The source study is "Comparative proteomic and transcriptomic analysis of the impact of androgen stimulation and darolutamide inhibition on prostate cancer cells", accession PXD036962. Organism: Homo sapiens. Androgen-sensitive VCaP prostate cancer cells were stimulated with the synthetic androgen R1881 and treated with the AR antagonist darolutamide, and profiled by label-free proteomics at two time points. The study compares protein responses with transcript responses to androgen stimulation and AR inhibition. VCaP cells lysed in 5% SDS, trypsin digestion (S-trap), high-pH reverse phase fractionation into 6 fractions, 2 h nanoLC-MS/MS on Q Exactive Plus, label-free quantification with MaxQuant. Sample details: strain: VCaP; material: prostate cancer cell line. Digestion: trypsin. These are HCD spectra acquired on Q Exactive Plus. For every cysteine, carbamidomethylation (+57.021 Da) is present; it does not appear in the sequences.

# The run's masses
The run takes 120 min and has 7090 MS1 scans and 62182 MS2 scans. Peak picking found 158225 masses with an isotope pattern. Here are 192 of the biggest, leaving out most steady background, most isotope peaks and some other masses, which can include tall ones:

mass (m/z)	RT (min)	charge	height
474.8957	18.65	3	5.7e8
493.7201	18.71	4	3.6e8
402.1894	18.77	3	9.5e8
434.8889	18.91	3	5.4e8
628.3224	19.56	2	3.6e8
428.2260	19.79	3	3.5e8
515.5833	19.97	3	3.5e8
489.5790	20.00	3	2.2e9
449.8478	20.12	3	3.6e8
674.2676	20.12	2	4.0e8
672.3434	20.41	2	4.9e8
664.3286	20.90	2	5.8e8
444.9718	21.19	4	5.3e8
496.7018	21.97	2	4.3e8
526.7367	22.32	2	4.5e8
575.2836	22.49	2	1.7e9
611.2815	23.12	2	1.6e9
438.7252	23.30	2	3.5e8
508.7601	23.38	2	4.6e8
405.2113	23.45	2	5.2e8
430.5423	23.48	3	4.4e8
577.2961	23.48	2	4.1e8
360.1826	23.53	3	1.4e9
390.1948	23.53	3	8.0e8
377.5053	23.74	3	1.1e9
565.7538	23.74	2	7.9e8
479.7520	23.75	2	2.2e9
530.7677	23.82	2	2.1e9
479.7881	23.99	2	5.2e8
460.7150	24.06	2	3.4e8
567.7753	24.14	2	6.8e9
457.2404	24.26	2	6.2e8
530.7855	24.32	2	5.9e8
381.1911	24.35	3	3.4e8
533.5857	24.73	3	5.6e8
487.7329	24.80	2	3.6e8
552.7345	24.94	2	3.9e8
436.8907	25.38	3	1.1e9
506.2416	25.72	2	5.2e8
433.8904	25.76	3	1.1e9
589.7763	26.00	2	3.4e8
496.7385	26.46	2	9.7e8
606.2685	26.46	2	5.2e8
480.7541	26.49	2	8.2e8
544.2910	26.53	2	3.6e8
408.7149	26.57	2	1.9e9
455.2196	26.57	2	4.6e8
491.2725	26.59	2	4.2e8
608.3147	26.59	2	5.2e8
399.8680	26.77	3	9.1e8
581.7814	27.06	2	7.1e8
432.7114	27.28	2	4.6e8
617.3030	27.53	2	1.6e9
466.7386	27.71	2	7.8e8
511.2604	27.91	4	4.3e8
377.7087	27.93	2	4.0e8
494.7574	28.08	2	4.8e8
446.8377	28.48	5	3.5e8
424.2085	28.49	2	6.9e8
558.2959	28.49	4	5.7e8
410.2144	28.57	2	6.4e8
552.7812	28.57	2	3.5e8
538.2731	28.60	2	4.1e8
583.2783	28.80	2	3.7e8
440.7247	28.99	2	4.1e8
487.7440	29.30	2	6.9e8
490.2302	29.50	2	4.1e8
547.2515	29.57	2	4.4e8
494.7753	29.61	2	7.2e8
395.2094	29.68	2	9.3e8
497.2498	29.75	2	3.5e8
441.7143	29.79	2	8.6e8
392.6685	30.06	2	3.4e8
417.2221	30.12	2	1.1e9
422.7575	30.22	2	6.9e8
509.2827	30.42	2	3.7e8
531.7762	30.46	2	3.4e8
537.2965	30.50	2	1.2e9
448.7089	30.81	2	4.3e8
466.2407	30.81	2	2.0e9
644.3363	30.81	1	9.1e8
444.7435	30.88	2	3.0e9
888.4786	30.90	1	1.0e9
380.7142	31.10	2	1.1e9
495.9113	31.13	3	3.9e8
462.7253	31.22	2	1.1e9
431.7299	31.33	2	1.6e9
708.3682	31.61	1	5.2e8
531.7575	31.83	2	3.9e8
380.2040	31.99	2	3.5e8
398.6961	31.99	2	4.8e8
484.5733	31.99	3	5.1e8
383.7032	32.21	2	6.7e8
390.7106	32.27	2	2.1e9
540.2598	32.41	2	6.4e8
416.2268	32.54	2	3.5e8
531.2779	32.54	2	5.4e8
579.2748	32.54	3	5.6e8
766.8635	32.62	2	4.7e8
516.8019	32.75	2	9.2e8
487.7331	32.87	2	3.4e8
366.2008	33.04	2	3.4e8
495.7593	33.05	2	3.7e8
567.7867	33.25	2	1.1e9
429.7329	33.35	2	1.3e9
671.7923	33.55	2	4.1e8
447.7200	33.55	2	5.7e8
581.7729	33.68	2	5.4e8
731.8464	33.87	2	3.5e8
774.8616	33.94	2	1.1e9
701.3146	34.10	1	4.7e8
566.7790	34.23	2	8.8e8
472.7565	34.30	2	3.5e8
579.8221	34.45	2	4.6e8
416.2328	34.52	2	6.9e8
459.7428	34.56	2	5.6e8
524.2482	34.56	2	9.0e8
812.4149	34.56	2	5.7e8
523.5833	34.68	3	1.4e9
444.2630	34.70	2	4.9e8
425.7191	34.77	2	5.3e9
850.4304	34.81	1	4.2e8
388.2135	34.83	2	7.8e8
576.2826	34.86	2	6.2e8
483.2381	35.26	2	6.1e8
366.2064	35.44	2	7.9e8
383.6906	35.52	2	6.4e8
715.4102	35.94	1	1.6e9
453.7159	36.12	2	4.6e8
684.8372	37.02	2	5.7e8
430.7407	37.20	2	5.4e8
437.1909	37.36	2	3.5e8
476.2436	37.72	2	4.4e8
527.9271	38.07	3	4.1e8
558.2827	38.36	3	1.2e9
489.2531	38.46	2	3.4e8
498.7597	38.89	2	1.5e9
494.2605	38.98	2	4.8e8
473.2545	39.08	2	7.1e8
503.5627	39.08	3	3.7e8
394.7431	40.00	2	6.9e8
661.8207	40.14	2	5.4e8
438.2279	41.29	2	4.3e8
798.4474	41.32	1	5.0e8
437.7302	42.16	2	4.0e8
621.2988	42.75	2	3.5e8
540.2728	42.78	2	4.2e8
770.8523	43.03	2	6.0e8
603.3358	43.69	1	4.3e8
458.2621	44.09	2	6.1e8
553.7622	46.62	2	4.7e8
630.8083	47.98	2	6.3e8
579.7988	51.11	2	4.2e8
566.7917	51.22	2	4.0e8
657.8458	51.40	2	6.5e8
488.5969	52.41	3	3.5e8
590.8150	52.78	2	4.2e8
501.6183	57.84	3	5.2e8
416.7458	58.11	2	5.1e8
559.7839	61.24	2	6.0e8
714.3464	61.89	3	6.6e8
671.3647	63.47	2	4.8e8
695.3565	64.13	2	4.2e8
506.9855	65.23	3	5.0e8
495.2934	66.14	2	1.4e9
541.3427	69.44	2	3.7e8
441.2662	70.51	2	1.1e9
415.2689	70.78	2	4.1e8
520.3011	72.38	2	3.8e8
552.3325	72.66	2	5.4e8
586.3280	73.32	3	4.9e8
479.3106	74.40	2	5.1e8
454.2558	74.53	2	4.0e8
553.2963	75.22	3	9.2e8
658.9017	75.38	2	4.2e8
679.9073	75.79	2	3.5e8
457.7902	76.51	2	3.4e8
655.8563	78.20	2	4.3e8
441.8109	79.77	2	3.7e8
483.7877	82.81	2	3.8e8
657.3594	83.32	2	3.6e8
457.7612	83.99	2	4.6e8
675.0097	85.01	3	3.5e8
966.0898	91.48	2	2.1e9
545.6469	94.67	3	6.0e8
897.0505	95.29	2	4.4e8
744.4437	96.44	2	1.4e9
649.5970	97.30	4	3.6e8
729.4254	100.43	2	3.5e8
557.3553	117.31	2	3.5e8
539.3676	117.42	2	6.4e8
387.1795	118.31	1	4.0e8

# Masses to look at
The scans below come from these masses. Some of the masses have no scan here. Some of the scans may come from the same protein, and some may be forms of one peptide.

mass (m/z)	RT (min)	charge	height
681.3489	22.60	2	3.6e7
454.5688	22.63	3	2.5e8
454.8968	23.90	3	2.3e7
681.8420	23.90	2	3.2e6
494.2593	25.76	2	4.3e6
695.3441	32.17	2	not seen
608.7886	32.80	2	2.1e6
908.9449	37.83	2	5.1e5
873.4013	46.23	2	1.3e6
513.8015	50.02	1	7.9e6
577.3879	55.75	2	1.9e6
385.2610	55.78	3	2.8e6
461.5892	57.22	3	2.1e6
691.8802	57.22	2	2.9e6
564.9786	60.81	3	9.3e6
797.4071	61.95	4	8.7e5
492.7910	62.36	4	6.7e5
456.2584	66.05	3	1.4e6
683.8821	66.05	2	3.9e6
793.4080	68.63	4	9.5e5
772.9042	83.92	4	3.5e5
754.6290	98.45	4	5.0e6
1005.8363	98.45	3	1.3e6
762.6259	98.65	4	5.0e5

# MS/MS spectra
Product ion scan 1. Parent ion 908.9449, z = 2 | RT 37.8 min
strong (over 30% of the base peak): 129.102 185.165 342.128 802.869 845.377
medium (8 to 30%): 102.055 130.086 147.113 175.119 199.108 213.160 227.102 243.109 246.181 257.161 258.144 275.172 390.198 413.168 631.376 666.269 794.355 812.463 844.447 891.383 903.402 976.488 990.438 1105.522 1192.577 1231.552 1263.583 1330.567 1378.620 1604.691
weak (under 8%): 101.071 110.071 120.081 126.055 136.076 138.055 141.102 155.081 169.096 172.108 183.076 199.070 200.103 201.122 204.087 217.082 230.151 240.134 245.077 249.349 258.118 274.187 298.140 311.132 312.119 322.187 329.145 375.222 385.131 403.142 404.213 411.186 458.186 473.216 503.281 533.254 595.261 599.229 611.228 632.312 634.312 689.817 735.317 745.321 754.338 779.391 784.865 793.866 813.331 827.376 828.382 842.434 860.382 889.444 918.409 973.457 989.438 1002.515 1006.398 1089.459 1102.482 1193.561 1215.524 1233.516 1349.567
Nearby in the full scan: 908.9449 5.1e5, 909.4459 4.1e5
ID: VIPEDASESEEKLDQK
Confidence: 0.99
Lower-ranked matches: nothing close
Annotated peaks: 147.113 y1, 275.172 y2, 390.198 y3, 503.281 y4, 631.376 y5, 976.488 y8, 1105.522 y9, 1192.577 y10, 1263.583 y11, 632.312 y11^2, 1378.620 y12, 689.817 y12^2, 754.338 y13^2, 802.869 y14^2, 213.160 b2, 129.102 y1-H2O, 130.086 y1-NH3, 257.161 y2-H2O, 258.144 y2-NH3, 745.321 y13-H2O^2, 793.866 y14-H2O^2, 794.355 y14-NH3^2, 827.376 b15-NH3^2, 185.165 a2, 342.128 int PED, 403.142 int EDAS, 413.168 int PEDA, 101.071 imm(Q), 102.055 imm(E)

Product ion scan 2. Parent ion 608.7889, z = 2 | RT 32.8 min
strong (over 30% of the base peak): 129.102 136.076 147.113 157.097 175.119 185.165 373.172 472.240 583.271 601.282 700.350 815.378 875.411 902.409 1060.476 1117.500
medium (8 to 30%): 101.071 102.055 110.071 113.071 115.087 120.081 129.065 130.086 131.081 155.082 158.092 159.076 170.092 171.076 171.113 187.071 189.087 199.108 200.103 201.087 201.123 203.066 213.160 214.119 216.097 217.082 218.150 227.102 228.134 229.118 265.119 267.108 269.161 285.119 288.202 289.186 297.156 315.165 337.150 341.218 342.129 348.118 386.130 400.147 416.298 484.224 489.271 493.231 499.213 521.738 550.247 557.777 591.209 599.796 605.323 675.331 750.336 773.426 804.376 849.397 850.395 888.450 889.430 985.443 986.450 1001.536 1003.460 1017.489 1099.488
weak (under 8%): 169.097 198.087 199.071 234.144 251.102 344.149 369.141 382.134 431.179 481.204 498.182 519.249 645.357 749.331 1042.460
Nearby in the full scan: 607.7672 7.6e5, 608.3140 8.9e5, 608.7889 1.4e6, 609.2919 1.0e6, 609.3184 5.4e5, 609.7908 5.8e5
ID: VGGTSDVEVN(-17.03)EK
Confidence: 0.75
Lower-ranked matches: other (prob. 0.25)
Annotated peaks: 147.113 y1, 373.172 y3, 472.240 y4, 601.282 y5, 700.350 y6, 815.378 y7, 902.409 y8, 1003.460 y9, 1060.476 y10, 1117.500 y11, 157.097 b2, 214.119 b3, 315.165 b4, 130.086 y1-NH3, 583.271 y5-H2O, 985.443 y9-H2O, 493.231 y9-H2O^2, 1042.460 y10-H2O, 521.738 y10-H2O^2, 1099.488 y11-H2O, 550.247 y11-H2O^2, 297.156 b4-H2O, 499.213 b6-H2O, 129.102 a2, 131.081 int GT-CO, 159.076 int GT, 171.076 int TS-H2O, 189.087 int TS, 198.087 int GGT-H2O, 201.123 int VE-CO, 203.066 int SD, 216.097 int GGT, 229.118 int VE, 431.179 int SDVE, 102.055 imm(E)

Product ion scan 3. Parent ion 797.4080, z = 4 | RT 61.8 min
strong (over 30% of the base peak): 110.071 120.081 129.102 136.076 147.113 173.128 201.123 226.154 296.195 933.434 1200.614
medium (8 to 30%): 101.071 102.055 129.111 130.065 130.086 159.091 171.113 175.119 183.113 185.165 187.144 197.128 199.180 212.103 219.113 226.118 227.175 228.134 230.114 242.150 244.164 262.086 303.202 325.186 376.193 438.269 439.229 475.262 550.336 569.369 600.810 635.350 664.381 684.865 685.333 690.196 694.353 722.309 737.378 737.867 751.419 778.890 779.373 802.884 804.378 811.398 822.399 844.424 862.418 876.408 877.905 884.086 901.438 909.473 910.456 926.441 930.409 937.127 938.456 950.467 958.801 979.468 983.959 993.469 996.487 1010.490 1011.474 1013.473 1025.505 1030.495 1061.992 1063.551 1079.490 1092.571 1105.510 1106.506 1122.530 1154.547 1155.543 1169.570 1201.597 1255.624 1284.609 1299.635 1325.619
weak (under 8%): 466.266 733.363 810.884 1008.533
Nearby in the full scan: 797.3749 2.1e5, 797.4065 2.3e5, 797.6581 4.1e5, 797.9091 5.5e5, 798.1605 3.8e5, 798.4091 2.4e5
ID: LSIPKPNLNSTGVNMM(+15.99)SSVHLQQNNYGVK
Confidence: 0.60
Lower-ranked matches: LSIPKPNLNSTGVNM(+15.99)MSSVHLQQNNYGVK (prob. 0.40)
Annotated peaks for the leading candidate: 147.113 y1, 303.202 y3, 466.266 y4, 694.353 y6, 822.399 y7, 950.467 y8, 1063.551 y9, 1200.614 y10, 600.810 y10^2, 737.378 y13^2, 810.884 y14^2, 876.408 y15^2, 933.434 y16^2, 1011.474 y18^2, 1061.992 y19^2, 1105.510 y20^2, 201.123 b2, 129.102 y1-H2O, 130.086 y1-NH3, 684.865 y12-H2O^2, 685.333 y12-NH3^2, 778.890 y14-CH4SO^2, 901.438 y16-CH4SO^2, 183.113 b2-H2O, 296.195 b3-H2O, 173.128 a2, 325.186 int PNL, 439.229 int PNLN, 550.336 int PKPNL, 101.071 imm(Q), 110.071 imm(H), 136.076 imm(Y)

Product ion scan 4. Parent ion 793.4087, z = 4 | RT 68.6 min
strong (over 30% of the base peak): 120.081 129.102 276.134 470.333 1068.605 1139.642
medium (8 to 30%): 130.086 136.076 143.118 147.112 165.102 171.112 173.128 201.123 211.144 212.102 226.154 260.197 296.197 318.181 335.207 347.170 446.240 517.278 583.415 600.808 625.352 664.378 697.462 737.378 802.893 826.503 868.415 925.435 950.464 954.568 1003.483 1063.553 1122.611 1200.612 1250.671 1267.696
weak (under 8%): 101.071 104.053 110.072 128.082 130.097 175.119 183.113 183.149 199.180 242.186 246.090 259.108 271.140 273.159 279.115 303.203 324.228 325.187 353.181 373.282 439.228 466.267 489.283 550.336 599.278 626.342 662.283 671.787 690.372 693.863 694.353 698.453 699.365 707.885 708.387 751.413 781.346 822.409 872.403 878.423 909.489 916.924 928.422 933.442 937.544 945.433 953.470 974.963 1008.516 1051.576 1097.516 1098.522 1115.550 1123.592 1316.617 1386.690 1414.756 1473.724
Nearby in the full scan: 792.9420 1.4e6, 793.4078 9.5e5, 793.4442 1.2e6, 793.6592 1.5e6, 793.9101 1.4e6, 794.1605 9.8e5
ID: LSIPKPNLNSTGVNMMSSVHLQQNNYGVK
Confidence: 0.99
Lower-ranked matches: nothing close
Annotated peaks: 147.112 y1, 303.203 y3, 466.267 y4, 694.353 y6, 822.409 y7, 950.464 y8, 1063.553 y9, 1200.612 y10, 600.808 y10^2, 1386.690 y12, 693.863 y12^2, 1473.724 y13, 737.378 y13^2, 802.893 y14^2, 868.415 y15^2, 925.435 y16^2, 974.963 y17^2, 1003.483 y18^2, 1097.516 y20^2, 1316.617 y24^2, 201.123 b2, 489.283 b9^2, 129.102 y1-H2O, 130.086 y1-NH3, 933.442 y8-NH3, 916.924 y16-NH3^2, 183.113 b2-H2O, 296.197 b3-H2O, 173.128 a2, 271.140 int GVN, 325.187 int PNL, 439.228 int PNLN, 550.336 int PKPNL, 664.378 int PKPNLN, 101.071 imm(Q), 104.053 imm(M), 110.072 imm(H), 136.076 imm(Y)

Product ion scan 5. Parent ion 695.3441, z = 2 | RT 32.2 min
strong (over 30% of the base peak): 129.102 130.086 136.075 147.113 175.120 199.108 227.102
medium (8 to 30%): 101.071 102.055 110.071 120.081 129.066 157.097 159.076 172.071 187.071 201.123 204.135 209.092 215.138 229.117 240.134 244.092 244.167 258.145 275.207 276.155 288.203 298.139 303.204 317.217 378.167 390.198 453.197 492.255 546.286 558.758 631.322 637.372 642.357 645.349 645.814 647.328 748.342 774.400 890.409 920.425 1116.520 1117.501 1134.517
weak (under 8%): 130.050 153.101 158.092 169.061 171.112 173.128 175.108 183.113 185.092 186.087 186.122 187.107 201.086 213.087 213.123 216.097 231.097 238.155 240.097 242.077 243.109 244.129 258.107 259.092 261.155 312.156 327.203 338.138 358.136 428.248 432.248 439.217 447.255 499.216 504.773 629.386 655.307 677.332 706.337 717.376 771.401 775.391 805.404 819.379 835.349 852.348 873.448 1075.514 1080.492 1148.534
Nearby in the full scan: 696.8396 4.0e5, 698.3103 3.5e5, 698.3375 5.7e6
ID: VGGTSDVEVNEK(+27.99)K
Confidence: 0.65
Lower-ranked matches: other (prob. 0.35)
Annotated peaks: 147.113 y1, 303.204 y2, 432.248 y3, 546.286 y4, 645.349 y5, 774.400 y6, 1075.514 y9, 645.814 y12^2, 157.097 b2, 130.086 y1-NH3, 499.216 b6-H2O, 129.102 a2, 186.122 a3, 216.097 int GGT, 102.055 imm(E)

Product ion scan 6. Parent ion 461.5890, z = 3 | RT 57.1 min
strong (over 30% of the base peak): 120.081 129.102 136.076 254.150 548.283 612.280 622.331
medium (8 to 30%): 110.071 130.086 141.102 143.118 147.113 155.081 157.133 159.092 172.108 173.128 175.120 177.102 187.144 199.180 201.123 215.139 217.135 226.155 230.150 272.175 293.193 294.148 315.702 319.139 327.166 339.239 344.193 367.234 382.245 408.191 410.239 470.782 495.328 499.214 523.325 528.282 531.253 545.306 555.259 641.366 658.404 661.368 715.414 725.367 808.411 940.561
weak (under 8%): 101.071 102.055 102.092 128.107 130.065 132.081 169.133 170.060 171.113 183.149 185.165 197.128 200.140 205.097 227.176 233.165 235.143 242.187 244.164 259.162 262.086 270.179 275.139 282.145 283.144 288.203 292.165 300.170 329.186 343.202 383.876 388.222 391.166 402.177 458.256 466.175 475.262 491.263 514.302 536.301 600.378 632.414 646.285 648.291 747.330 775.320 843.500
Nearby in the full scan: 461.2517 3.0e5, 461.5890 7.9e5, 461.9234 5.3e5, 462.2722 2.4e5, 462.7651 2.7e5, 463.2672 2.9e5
ID: YKPGVLLGFNM(+15.99)K
Confidence: 0.99
Lower-ranked matches: nothing close
Annotated peaks: 147.113 y1, 294.148 y2, 408.191 y3, 555.259 y4, 612.280 y5, 725.367 y6, 292.165 b2, 545.306 b5, 129.102 y1-H2O, 130.086 y1-NH3, 230.150 y2-CH4SO, 344.193 y3-CH4SO, 391.166 y3-NH3, 491.263 y4-CH4SO, 548.283 y5-CH4SO, 661.368 y6-CH4SO, 275.139 b2-NH3, 528.282 b5-NH3, 641.366 b6-NH3, 536.301 b10-H2O^2, 254.150 int PGV, 270.179 int GVL, 319.139 int GFN, 367.234 int PGVL, 382.245 int KPGV, 466.175 int GFNM(+15.99), 120.081 imm(F), 136.076 imm(Y)
Probable co-eluting peptide: VTIMPKDIQLAR, charge 3, m/z 462.27; its peaks: 175.120 y1, 201.123 b2, 600.378 y5, 715.414 y6, 843.500 y7, 940.561 y8

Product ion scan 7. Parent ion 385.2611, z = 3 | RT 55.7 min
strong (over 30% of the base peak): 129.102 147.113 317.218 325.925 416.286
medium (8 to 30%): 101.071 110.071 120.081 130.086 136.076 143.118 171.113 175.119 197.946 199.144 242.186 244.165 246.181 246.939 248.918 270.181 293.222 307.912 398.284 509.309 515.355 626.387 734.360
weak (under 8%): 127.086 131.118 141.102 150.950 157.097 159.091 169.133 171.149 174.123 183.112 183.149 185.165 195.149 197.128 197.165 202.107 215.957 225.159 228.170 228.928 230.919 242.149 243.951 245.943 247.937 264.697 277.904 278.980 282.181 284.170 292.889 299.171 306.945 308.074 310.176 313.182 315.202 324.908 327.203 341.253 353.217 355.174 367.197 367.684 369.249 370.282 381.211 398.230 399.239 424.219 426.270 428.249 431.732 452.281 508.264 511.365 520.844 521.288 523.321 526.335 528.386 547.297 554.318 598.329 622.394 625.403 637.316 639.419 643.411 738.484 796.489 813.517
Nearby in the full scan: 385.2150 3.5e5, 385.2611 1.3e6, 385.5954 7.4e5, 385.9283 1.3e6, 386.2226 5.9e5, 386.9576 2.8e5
ID: LKVGLQVVAVK
Confidence: 0.99
Lower-ranked matches: nothing close
Annotated peaks: 147.113 y1, 246.181 y2, 317.218 y3, 416.286 y4, 515.355 y5, 643.411 y6, 813.517 y8, 520.844 y10^2, 242.186 b2, 341.253 b3, 511.365 b5, 639.419 b6, 738.484 b7, 129.102 y1-H2O, 130.086 y1-NH3, 228.170 y2-H2O, 626.387 y6-NH3, 796.489 y8-NH3, 225.159 b2-NH3, 622.394 b6-NH3, 270.181 int VGL, 299.171 int GLQ, 327.203 int QVV, 369.249 int VVAV, 101.071 imm(Q)

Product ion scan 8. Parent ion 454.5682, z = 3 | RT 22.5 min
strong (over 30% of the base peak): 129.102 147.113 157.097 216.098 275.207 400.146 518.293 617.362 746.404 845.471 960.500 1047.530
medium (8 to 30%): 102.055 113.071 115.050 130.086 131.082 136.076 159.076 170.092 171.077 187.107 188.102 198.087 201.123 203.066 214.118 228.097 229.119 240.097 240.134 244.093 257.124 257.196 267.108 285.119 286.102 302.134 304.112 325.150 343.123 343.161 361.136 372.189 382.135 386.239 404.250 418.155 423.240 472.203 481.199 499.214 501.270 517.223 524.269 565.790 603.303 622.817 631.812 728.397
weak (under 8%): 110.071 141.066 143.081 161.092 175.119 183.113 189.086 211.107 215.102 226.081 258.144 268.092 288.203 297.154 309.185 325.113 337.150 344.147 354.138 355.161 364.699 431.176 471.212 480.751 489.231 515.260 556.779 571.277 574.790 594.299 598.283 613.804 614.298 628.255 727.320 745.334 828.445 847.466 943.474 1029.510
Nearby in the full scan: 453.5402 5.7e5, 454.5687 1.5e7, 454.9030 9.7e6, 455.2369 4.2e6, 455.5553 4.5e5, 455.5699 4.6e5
ID: VGGTSDVEVNEKK
Confidence: 0.99
Lower-ranked matches: nothing close
Annotated peaks: 147.113 y1, 275.207 y2, 404.250 y3, 518.293 y4, 617.362 y5, 309.185 y5^2, 746.404 y6, 845.471 y7, 423.240 y7^2, 960.500 y8, 480.751 y8^2, 1047.530 y9, 524.269 y9^2, 574.790 y10^2, 603.303 y11^2, 631.812 y12^2, 157.097 b2, 214.118 b3, 517.223 b6, 745.334 b8, 130.086 y1-NH3, 257.196 y2-H2O, 386.239 y3-H2O, 501.270 y4-NH3, 728.397 y6-H2O, 364.699 y6-H2O^2, 828.445 y7-NH3, 943.474 y8-NH3, 515.260 y9-H2O^2, 565.790 y10-H2O^2, 594.299 y11-H2O^2, 297.154 b4-H2O, 499.214 b6-H2O, 598.283 b7-H2O, 727.320 b8-H2O, 129.102 a2, 489.231 a6, 115.050 int GG, 131.082 int GT-CO, 141.066 int GT-H2O, 159.076 int GT, 161.092 int TS-CO, 171.077 int TS-H2O, 187.107 int DV-CO, 189.086 int TS, 198.087 int GGT-H2O, 201.123 int VE-CO, 203.066 int SD, 211.107 int VE-H2O, 215.102 int DV, 216.098 int GGT, 226.081 int NE-H2O, 229.119 int VE, 240.134 int EK-H2O, 244.093 int NE, 258.144 int EK, 286.102 int TSD-H2O, 302.134 int SDV, 304.112 int TSD, 325.150 int EVN-H2O, 343.161 int EVN, 344.147 int DVE, 361.136 int GTSD, 372.189 int NEK, 431.176 int SDVE, 472.203 int EVNE, 102.055 imm(E)

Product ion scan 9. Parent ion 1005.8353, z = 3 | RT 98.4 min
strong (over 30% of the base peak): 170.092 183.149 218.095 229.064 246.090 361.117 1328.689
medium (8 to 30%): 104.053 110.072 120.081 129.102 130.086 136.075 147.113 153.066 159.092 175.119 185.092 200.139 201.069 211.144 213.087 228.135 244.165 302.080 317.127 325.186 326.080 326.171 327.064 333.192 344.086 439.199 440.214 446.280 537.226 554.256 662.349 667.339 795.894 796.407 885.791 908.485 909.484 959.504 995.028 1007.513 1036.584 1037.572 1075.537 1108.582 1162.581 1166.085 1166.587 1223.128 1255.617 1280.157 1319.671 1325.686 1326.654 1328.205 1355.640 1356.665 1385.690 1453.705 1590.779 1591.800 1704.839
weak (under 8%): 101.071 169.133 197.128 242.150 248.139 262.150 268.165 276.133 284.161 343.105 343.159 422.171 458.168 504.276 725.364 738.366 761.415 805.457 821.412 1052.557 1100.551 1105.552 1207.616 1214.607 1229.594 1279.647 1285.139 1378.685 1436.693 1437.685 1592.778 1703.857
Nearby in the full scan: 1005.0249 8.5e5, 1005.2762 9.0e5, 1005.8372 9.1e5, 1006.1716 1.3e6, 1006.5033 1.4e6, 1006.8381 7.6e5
ID: NMDPLNDNIATLLHQSSDKFVSELWK
Confidence: 0.99
Lower-ranked matches: nothing close
Annotated peaks: 147.113 y1, 333.192 y2, 446.280 y3, 662.349 y5, 761.415 y6, 908.485 y7, 1036.584 y8, 1325.686 y11, 1453.705 y12, 1590.779 y13, 795.894 y13^2, 1703.857 y14, 959.504 y16^2, 995.028 y17^2, 1108.582 y19^2, 1166.085 y20^2, 1223.128 y21^2, 1279.647 y22^2, 1328.205 y23^2, 885.791 y23^3, 1385.690 y24^2, 246.090 b2, 361.117 b3, 458.168 b4, 129.102 y1-H2O, 130.086 y1-NH3, 1436.693 y12-NH3, 1214.607 y21-NH3^2, 1319.671 y23-NH3^2, 229.064 b2-NH3, 343.105 b3-H2O, 344.086 b3-NH3, 218.095 a2, 183.149 int PL-CO, 185.092 int DP-CO, 200.139 int LN-CO, 211.144 int PL, 213.087 int DP, 228.135 int LN, 325.186 int PLN, 326.171 int DPL, 343.159 int LND, 440.214 int DPLN, 554.256 int PLNDN, 667.339 int PLNDNI, 101.071 imm(Q), 104.053 imm(M), 110.072 imm(H), 120.081 imm(F), 159.092 imm(W), 1166.587 y20^2 iso1, 1280.157 y22^2 iso1, 1437.685 y12-NH3 iso1

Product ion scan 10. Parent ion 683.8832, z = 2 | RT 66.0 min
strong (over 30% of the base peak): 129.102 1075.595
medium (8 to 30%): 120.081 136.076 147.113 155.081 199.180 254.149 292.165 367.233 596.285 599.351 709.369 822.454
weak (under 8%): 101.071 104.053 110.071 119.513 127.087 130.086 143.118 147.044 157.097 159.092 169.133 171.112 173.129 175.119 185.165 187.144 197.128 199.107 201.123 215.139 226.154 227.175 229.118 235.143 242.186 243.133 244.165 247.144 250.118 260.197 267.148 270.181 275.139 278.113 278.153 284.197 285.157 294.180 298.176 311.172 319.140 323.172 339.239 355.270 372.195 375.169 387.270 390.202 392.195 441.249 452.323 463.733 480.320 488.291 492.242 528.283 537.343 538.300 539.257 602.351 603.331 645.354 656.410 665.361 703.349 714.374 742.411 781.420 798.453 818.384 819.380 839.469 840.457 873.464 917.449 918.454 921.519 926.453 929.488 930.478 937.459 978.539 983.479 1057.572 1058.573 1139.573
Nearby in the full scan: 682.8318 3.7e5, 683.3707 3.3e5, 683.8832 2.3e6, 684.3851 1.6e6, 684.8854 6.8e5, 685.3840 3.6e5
Against scan 6, this peptide measures about 15.99 Da lighter. Shared peaks include that scan's b2 and y1. Shifted by that mass: scan 6's y2 to 278.153, y3 to 392.195, y5 to 596.285, y6 to 709.369.
ID: YKPGVLLGFNMK
Confidence: 0.99
Lower-ranked matches: nothing close
Annotated peaks: 147.113 y1, 278.153 y2, 392.195 y3, 596.285 y5, 709.369 y6, 822.454 y7, 921.519 y8, 978.539 y9, 1075.595 y10, 538.300 y10^2, 602.351 y11^2, 292.165 b2, 488.291 b9^2, 129.102 y1-H2O, 130.086 y1-NH3, 375.169 y3-NH3, 1058.573 y10-NH3, 275.139 b2-NH3, 372.195 b3-NH3, 528.283 b5-NH3, 254.149 int PGV, 270.181 int GVL, 284.197 int LLG, 319.140 int GFN, 367.233 int PGVL, 480.320 int PGVLL, 104.053 imm(M), 120.081 imm(F), 136.076 imm(Y)

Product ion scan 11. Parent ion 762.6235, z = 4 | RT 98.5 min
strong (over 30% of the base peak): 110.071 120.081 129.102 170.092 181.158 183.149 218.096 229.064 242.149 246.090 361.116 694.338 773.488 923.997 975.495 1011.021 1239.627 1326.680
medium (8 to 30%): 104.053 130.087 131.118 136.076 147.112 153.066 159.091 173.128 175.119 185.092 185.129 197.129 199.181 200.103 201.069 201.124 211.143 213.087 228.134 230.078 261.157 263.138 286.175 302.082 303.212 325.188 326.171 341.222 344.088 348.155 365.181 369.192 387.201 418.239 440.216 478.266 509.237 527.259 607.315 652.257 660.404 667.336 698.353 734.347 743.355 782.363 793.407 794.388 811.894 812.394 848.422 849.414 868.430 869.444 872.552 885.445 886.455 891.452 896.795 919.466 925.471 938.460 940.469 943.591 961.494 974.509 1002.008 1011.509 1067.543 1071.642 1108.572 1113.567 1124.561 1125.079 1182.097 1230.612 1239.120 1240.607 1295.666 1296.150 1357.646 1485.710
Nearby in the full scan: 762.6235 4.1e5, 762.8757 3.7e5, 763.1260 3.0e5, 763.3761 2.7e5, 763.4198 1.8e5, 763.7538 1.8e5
Against scan 9, the neutral mass is about 31.98 Da heavier. The peaks in common include that scan's b2, b3 and y1. Shifted by that mass: that scan's y2 to 365.181, y3 to 478.266, y5 to 694.338, y6 to 793.407, y7 to 940.469.
ID: NMDPLNDNIATLLHQSSDKFVSELW(+31.99)K
Confidence: 0.90
Lower-ranked matches: nothing close
Annotated peaks: 147.112 y1, 365.181 y2, 478.266 y3, 607.315 y4, 694.338 y5, 793.407 y6, 940.469 y7, 1357.646 y11, 1485.710 y12, 743.355 y12^2, 811.894 y13^2, 868.430 y14^2, 975.495 y16^2, 1011.021 y17^2, 1182.097 y20^2, 1239.120 y21^2, 1295.666 y22^2, 246.090 b2, 361.116 b3, 129.102 y1-H2O, 130.087 y1-NH3, 348.155 y2-NH3, 734.347 y12-H2O^2, 1002.008 y17-H2O^2, 1230.612 y21-NH3^2, 229.064 b2-NH3, 344.088 b3-NH3, 218.096 a2, 286.175 int IAT, 325.188 int PLN, 326.171 int DPL, 440.216 int DPLN, 667.336 int PLNDNI, 104.053 imm(M), 110.071 imm(H), 120.081 imm(F), 159.091 imm(W), 812.394 y13^2 iso1, 1239.627 y21^2 iso1

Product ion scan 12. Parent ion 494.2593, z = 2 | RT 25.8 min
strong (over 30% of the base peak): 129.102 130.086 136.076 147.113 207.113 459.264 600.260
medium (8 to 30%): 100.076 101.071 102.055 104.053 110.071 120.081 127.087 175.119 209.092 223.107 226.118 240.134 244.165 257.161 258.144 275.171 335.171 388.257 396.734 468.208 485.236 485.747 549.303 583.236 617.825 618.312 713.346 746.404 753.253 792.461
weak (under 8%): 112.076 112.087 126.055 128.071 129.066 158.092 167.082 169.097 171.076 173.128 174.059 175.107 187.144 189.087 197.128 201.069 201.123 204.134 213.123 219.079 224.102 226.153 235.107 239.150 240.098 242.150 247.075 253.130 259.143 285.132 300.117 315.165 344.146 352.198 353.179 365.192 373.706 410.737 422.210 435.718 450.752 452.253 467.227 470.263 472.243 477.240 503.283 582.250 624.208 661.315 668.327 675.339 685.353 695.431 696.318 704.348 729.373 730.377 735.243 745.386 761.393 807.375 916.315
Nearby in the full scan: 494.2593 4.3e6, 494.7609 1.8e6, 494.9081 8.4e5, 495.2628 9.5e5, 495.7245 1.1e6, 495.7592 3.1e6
ID: (+27.99)-VNKDDIQK
Confidence: 0.90
Lower-ranked matches: nothing close
Annotated peaks: 147.113 y1, 275.171 y2, 388.257 y3, 503.283 y4, 618.312 y5, 746.404 y6, 373.706 y6^2, 128.071 b1, 485.236 b4, 600.260 b5, 713.346 b6, 129.102 y1-H2O, 130.086 y1-NH3, 257.161 y2-H2O, 258.144 y2-NH3, 729.373 y6-NH3, 365.192 y6-NH3^2, 422.210 y7-NH3^2, 224.102 b2-H2O, 352.198 b3-H2O, 353.179 b3-NH3, 467.227 b4-H2O, 468.208 b4-NH3, 582.250 b5-H2O, 583.236 b5-NH3, 696.318 b6-NH3, 100.076 a1, 685.353 a6, 485.747 p-NH3^2, 344.146 int DDI, 472.243 int KDDI, 101.071 imm(Q)

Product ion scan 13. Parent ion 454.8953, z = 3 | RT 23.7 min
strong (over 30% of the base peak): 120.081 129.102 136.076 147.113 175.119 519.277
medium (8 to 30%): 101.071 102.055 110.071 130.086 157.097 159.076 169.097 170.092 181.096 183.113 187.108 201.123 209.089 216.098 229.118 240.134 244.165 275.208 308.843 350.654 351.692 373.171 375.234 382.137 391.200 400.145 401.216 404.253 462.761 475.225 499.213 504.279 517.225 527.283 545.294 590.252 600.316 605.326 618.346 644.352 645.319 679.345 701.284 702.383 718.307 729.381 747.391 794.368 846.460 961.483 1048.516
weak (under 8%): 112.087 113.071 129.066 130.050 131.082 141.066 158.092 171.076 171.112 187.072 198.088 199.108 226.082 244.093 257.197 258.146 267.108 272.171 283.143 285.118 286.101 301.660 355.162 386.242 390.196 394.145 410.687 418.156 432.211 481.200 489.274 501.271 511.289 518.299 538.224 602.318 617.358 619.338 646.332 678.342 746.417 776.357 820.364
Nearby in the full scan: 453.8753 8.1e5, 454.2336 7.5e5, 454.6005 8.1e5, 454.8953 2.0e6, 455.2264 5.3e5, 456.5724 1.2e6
Compared with scan 8, the neutral mass is about 0.98 Da heavier. Shared peaks include scan 8's b2, b6, y1, y2 and y3. Shifted by that mass: scan 8's y4 to 519.277, y5 to 618.346, y6 to 747.391, y7 to 846.460, y8 to 961.483.
ID: VGGTSDVEVN(+0.98)EKK
Confidence: 0.98
Lower-ranked matches: nothing close
Annotated peaks: 147.113 y1, 275.208 y2, 404.253 y3, 519.277 y4, 618.346 y5, 747.391 y6, 846.460 y7, 961.483 y8, 1048.516 y9, 157.097 b2, 517.225 b6, 130.086 y1-NH3, 257.197 y2-H2O, 386.242 y3-H2O, 501.271 y4-H2O, 729.381 y6-H2O, 499.213 b6-H2O, 129.102 a2, 198.088 int GGT-H2O, 216.098 int GGT, 355.162 int N(+0.98)EK-H2O, 373.171 int N(+0.98)EK, 102.055 imm(E)

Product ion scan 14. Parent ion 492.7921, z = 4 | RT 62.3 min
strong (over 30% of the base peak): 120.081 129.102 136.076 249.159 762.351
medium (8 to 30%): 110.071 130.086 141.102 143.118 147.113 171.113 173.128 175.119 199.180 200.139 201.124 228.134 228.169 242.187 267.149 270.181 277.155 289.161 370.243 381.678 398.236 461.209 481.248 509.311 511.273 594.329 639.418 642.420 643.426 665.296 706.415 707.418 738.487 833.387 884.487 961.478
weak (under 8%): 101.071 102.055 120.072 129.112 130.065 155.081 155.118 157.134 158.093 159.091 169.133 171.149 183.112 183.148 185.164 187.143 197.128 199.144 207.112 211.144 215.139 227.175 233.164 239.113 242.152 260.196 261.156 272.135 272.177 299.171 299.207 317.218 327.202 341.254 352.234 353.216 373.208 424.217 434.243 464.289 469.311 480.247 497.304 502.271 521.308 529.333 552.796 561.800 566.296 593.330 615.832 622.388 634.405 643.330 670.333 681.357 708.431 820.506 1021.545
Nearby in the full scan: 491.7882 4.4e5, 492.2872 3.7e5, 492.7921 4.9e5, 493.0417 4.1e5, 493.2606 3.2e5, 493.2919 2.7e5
Against scan 7, the neutral mass is about 814.38 Da heavier. Shared peaks include that scan's b2, b3, b6 and b7. Shifted by that mass: scan 7's y1 to 961.478 (y9 here).
ID: LKVGLQVVAVKAPGFGDNR
Confidence: 0.99
Lower-ranked matches: nothing close
Annotated peaks: 175.119 y1, 289.161 y2, 461.209 y4, 665.296 y6, 762.351 y7, 381.678 y7^2, 833.387 y8, 961.478 y9, 481.248 y9^2, 566.296 y11^2, 615.832 y12^2, 242.187 b2, 341.254 b3, 639.418 b6, 738.487 b7, 158.093 y1-NH3, 272.135 y2-NH3, 622.388 b6-NH3, 643.426 b13-H2O^2, 270.181 int VGL, 299.171 int GLQ, 299.207 int AVK, 327.202 int QVV, 370.243 int AVKA, 398.236 int VGLQ, 101.071 imm(Q), 120.081 imm(F), 129.112 imm(R)

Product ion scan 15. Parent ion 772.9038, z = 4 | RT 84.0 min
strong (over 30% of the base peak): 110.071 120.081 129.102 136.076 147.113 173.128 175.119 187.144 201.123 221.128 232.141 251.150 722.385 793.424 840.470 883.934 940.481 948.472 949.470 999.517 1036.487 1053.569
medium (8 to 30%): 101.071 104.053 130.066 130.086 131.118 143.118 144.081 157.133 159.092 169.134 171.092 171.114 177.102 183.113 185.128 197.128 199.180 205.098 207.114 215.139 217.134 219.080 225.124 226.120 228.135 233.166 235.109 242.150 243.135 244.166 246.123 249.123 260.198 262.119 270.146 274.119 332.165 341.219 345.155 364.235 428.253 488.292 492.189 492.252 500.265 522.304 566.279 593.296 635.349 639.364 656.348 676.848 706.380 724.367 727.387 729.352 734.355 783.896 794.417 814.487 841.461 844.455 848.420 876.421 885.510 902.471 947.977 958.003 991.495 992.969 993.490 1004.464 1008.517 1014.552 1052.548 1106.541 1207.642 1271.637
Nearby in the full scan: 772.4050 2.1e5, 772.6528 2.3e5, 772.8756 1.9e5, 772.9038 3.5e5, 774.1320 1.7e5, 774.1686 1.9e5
ID: RASGQSFEVILKSPSDLSPESPM(+15.99)LSSPPK picked at isotope +1
Confidence: 0.40
Lower-ranked matches: other (prob. 0.60)
Annotated peaks: 147.113 y1, 244.166 y2, 341.219 y3, 171.114 y3^2, 428.253 y4, 593.296 y11^2, 500.265 b5, 734.355 b7, 794.417 b15^2, 129.102 y1-H2O, 130.086 y1-NH3, 101.071 imm(Q), 104.053 imm(M), 120.081 imm(F)

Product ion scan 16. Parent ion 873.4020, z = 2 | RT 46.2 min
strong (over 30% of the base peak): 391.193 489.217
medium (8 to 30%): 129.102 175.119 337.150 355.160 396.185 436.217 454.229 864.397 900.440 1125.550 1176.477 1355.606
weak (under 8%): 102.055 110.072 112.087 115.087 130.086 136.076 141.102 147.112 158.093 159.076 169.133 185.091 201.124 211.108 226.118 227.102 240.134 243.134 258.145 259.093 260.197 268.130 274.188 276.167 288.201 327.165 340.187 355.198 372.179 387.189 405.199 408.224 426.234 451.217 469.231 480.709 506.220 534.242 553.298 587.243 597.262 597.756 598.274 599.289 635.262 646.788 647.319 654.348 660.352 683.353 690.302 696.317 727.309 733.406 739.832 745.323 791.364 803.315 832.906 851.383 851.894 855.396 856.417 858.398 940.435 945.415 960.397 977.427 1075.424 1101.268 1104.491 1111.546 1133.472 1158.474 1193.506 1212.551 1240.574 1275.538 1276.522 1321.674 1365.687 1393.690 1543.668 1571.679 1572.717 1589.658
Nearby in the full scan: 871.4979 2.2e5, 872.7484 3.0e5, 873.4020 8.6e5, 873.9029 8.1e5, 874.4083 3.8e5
ID: LN(-17.03)GSVVTDGEREDSER
Confidence: 0.70
Lower-ranked matches: other (prob. 0.30)
Annotated peaks: 175.119 y1, 391.193 y3, 506.220 y4, 635.262 y5, 791.364 y6, 977.427 y8, 489.217 y8^2, 1193.506 y10, 646.788 y11^2, 696.317 y12^2, 739.832 y13^2, 211.108 b2, 268.130 b3, 355.160 b4, 454.229 b5, 553.298 b6, 654.348 b7, 1111.546 b11, 1240.574 b12, 1355.606 b13, 1571.679 b15, 158.093 y1-NH3, 960.397 y8-NH3, 480.709 y8-NH3^2, 1075.424 y9-NH3, 1176.477 y10-NH3, 1275.538 y11-NH3, 337.150 b4-H2O, 436.217 b5-H2O, 240.134 a3, 327.165 a4, 426.234 a5, 864.397 p-H2O^2, 201.124 int VT, 102.055 imm(E), 112.087 imm(R-NH3)

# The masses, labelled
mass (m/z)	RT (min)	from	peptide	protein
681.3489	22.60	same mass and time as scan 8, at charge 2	VGGTSDVEVNEKK	HSPD1
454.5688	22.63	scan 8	VGGTSDVEVNEKK	HSPD1
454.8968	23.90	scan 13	VGGTSDVEVN(+0.98)EKK	HSPD1
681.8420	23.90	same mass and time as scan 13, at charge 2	VGGTSDVEVN(+0.98)EKK	HSPD1
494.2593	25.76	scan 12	(+27.99)-VNKDDIQK	MYH9 (or a close relative)
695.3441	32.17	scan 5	VGGTSDVEVNEK(+27.99)K (uncertain)	HSPD1, if the peptide is right
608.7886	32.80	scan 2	VGGTSDVEVN(-17.03)EK (uncertain)	HSPD1, if the peptide is right
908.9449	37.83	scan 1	VIPEDASESEEKLDQK	ADNP
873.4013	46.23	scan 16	LN(-17.03)GSVVTDGEREDSER (uncertain)	TBCEL, if the peptide is right
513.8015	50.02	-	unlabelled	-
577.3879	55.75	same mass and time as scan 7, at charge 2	LKVGLQVVAVK	HSPD1
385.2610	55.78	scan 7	LKVGLQVVAVK	HSPD1
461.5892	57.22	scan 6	YKPGVLLGFNM(+15.99)K	ADNP
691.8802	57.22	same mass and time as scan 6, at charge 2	YKPGVLLGFNM(+15.99)K	ADNP
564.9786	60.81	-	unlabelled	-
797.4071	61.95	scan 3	LSIPKPNLNSTGVNMM(+15.99)SSVHLQQNNYGVK (site uncertain)	ADNP
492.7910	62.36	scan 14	LKVGLQVVAVKAPGFGDNR	HSPD1
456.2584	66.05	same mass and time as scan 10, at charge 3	YKPGVLLGFNMK	ADNP
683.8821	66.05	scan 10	YKPGVLLGFNMK	ADNP
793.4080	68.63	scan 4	LSIPKPNLNSTGVNMMSSVHLQQNNYGVK	ADNP
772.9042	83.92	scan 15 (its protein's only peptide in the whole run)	RASGQSFEVILKSPSDLSPESPM(+15.99)LSSPPK picked at isotope +1 (only a guess)	STMN3, if the peptide is right (rests on one peptide)
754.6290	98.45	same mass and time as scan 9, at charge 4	NMDPLNDNIATLLHQSSDKFVSELWK	MYH9
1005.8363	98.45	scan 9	NMDPLNDNIATLLHQSSDKFVSELWK	MYH9
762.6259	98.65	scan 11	NMDPLNDNIATLLHQSSDKFVSELW(+31.99)K	MYH9

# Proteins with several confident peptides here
- Scans 1, 3, 4, 6 and 10: 3 peptides of Activity-dependent neuroprotector homeobox protein (ADNP, Q9H2P0). These scans cover residues 307-335, 818-829 and 915-930 of its 1102 residues.
- Scans 7, 8, 13 and 14: 3 peptides of 60 kDa heat shock protein, mitochondrial (HSPD1, P10809). These scans cover residues 291-309 and 406-418 of its 573 residues. Scans 2 and 5 may belong here too.
- Scans 9, 11 and 12: 2 peptides of Myosin-9 (MYH9, P35579). These scans cover residues 67-74 and 588-613 of its 1960 residues. 1 of the peptides could also come from a close relative.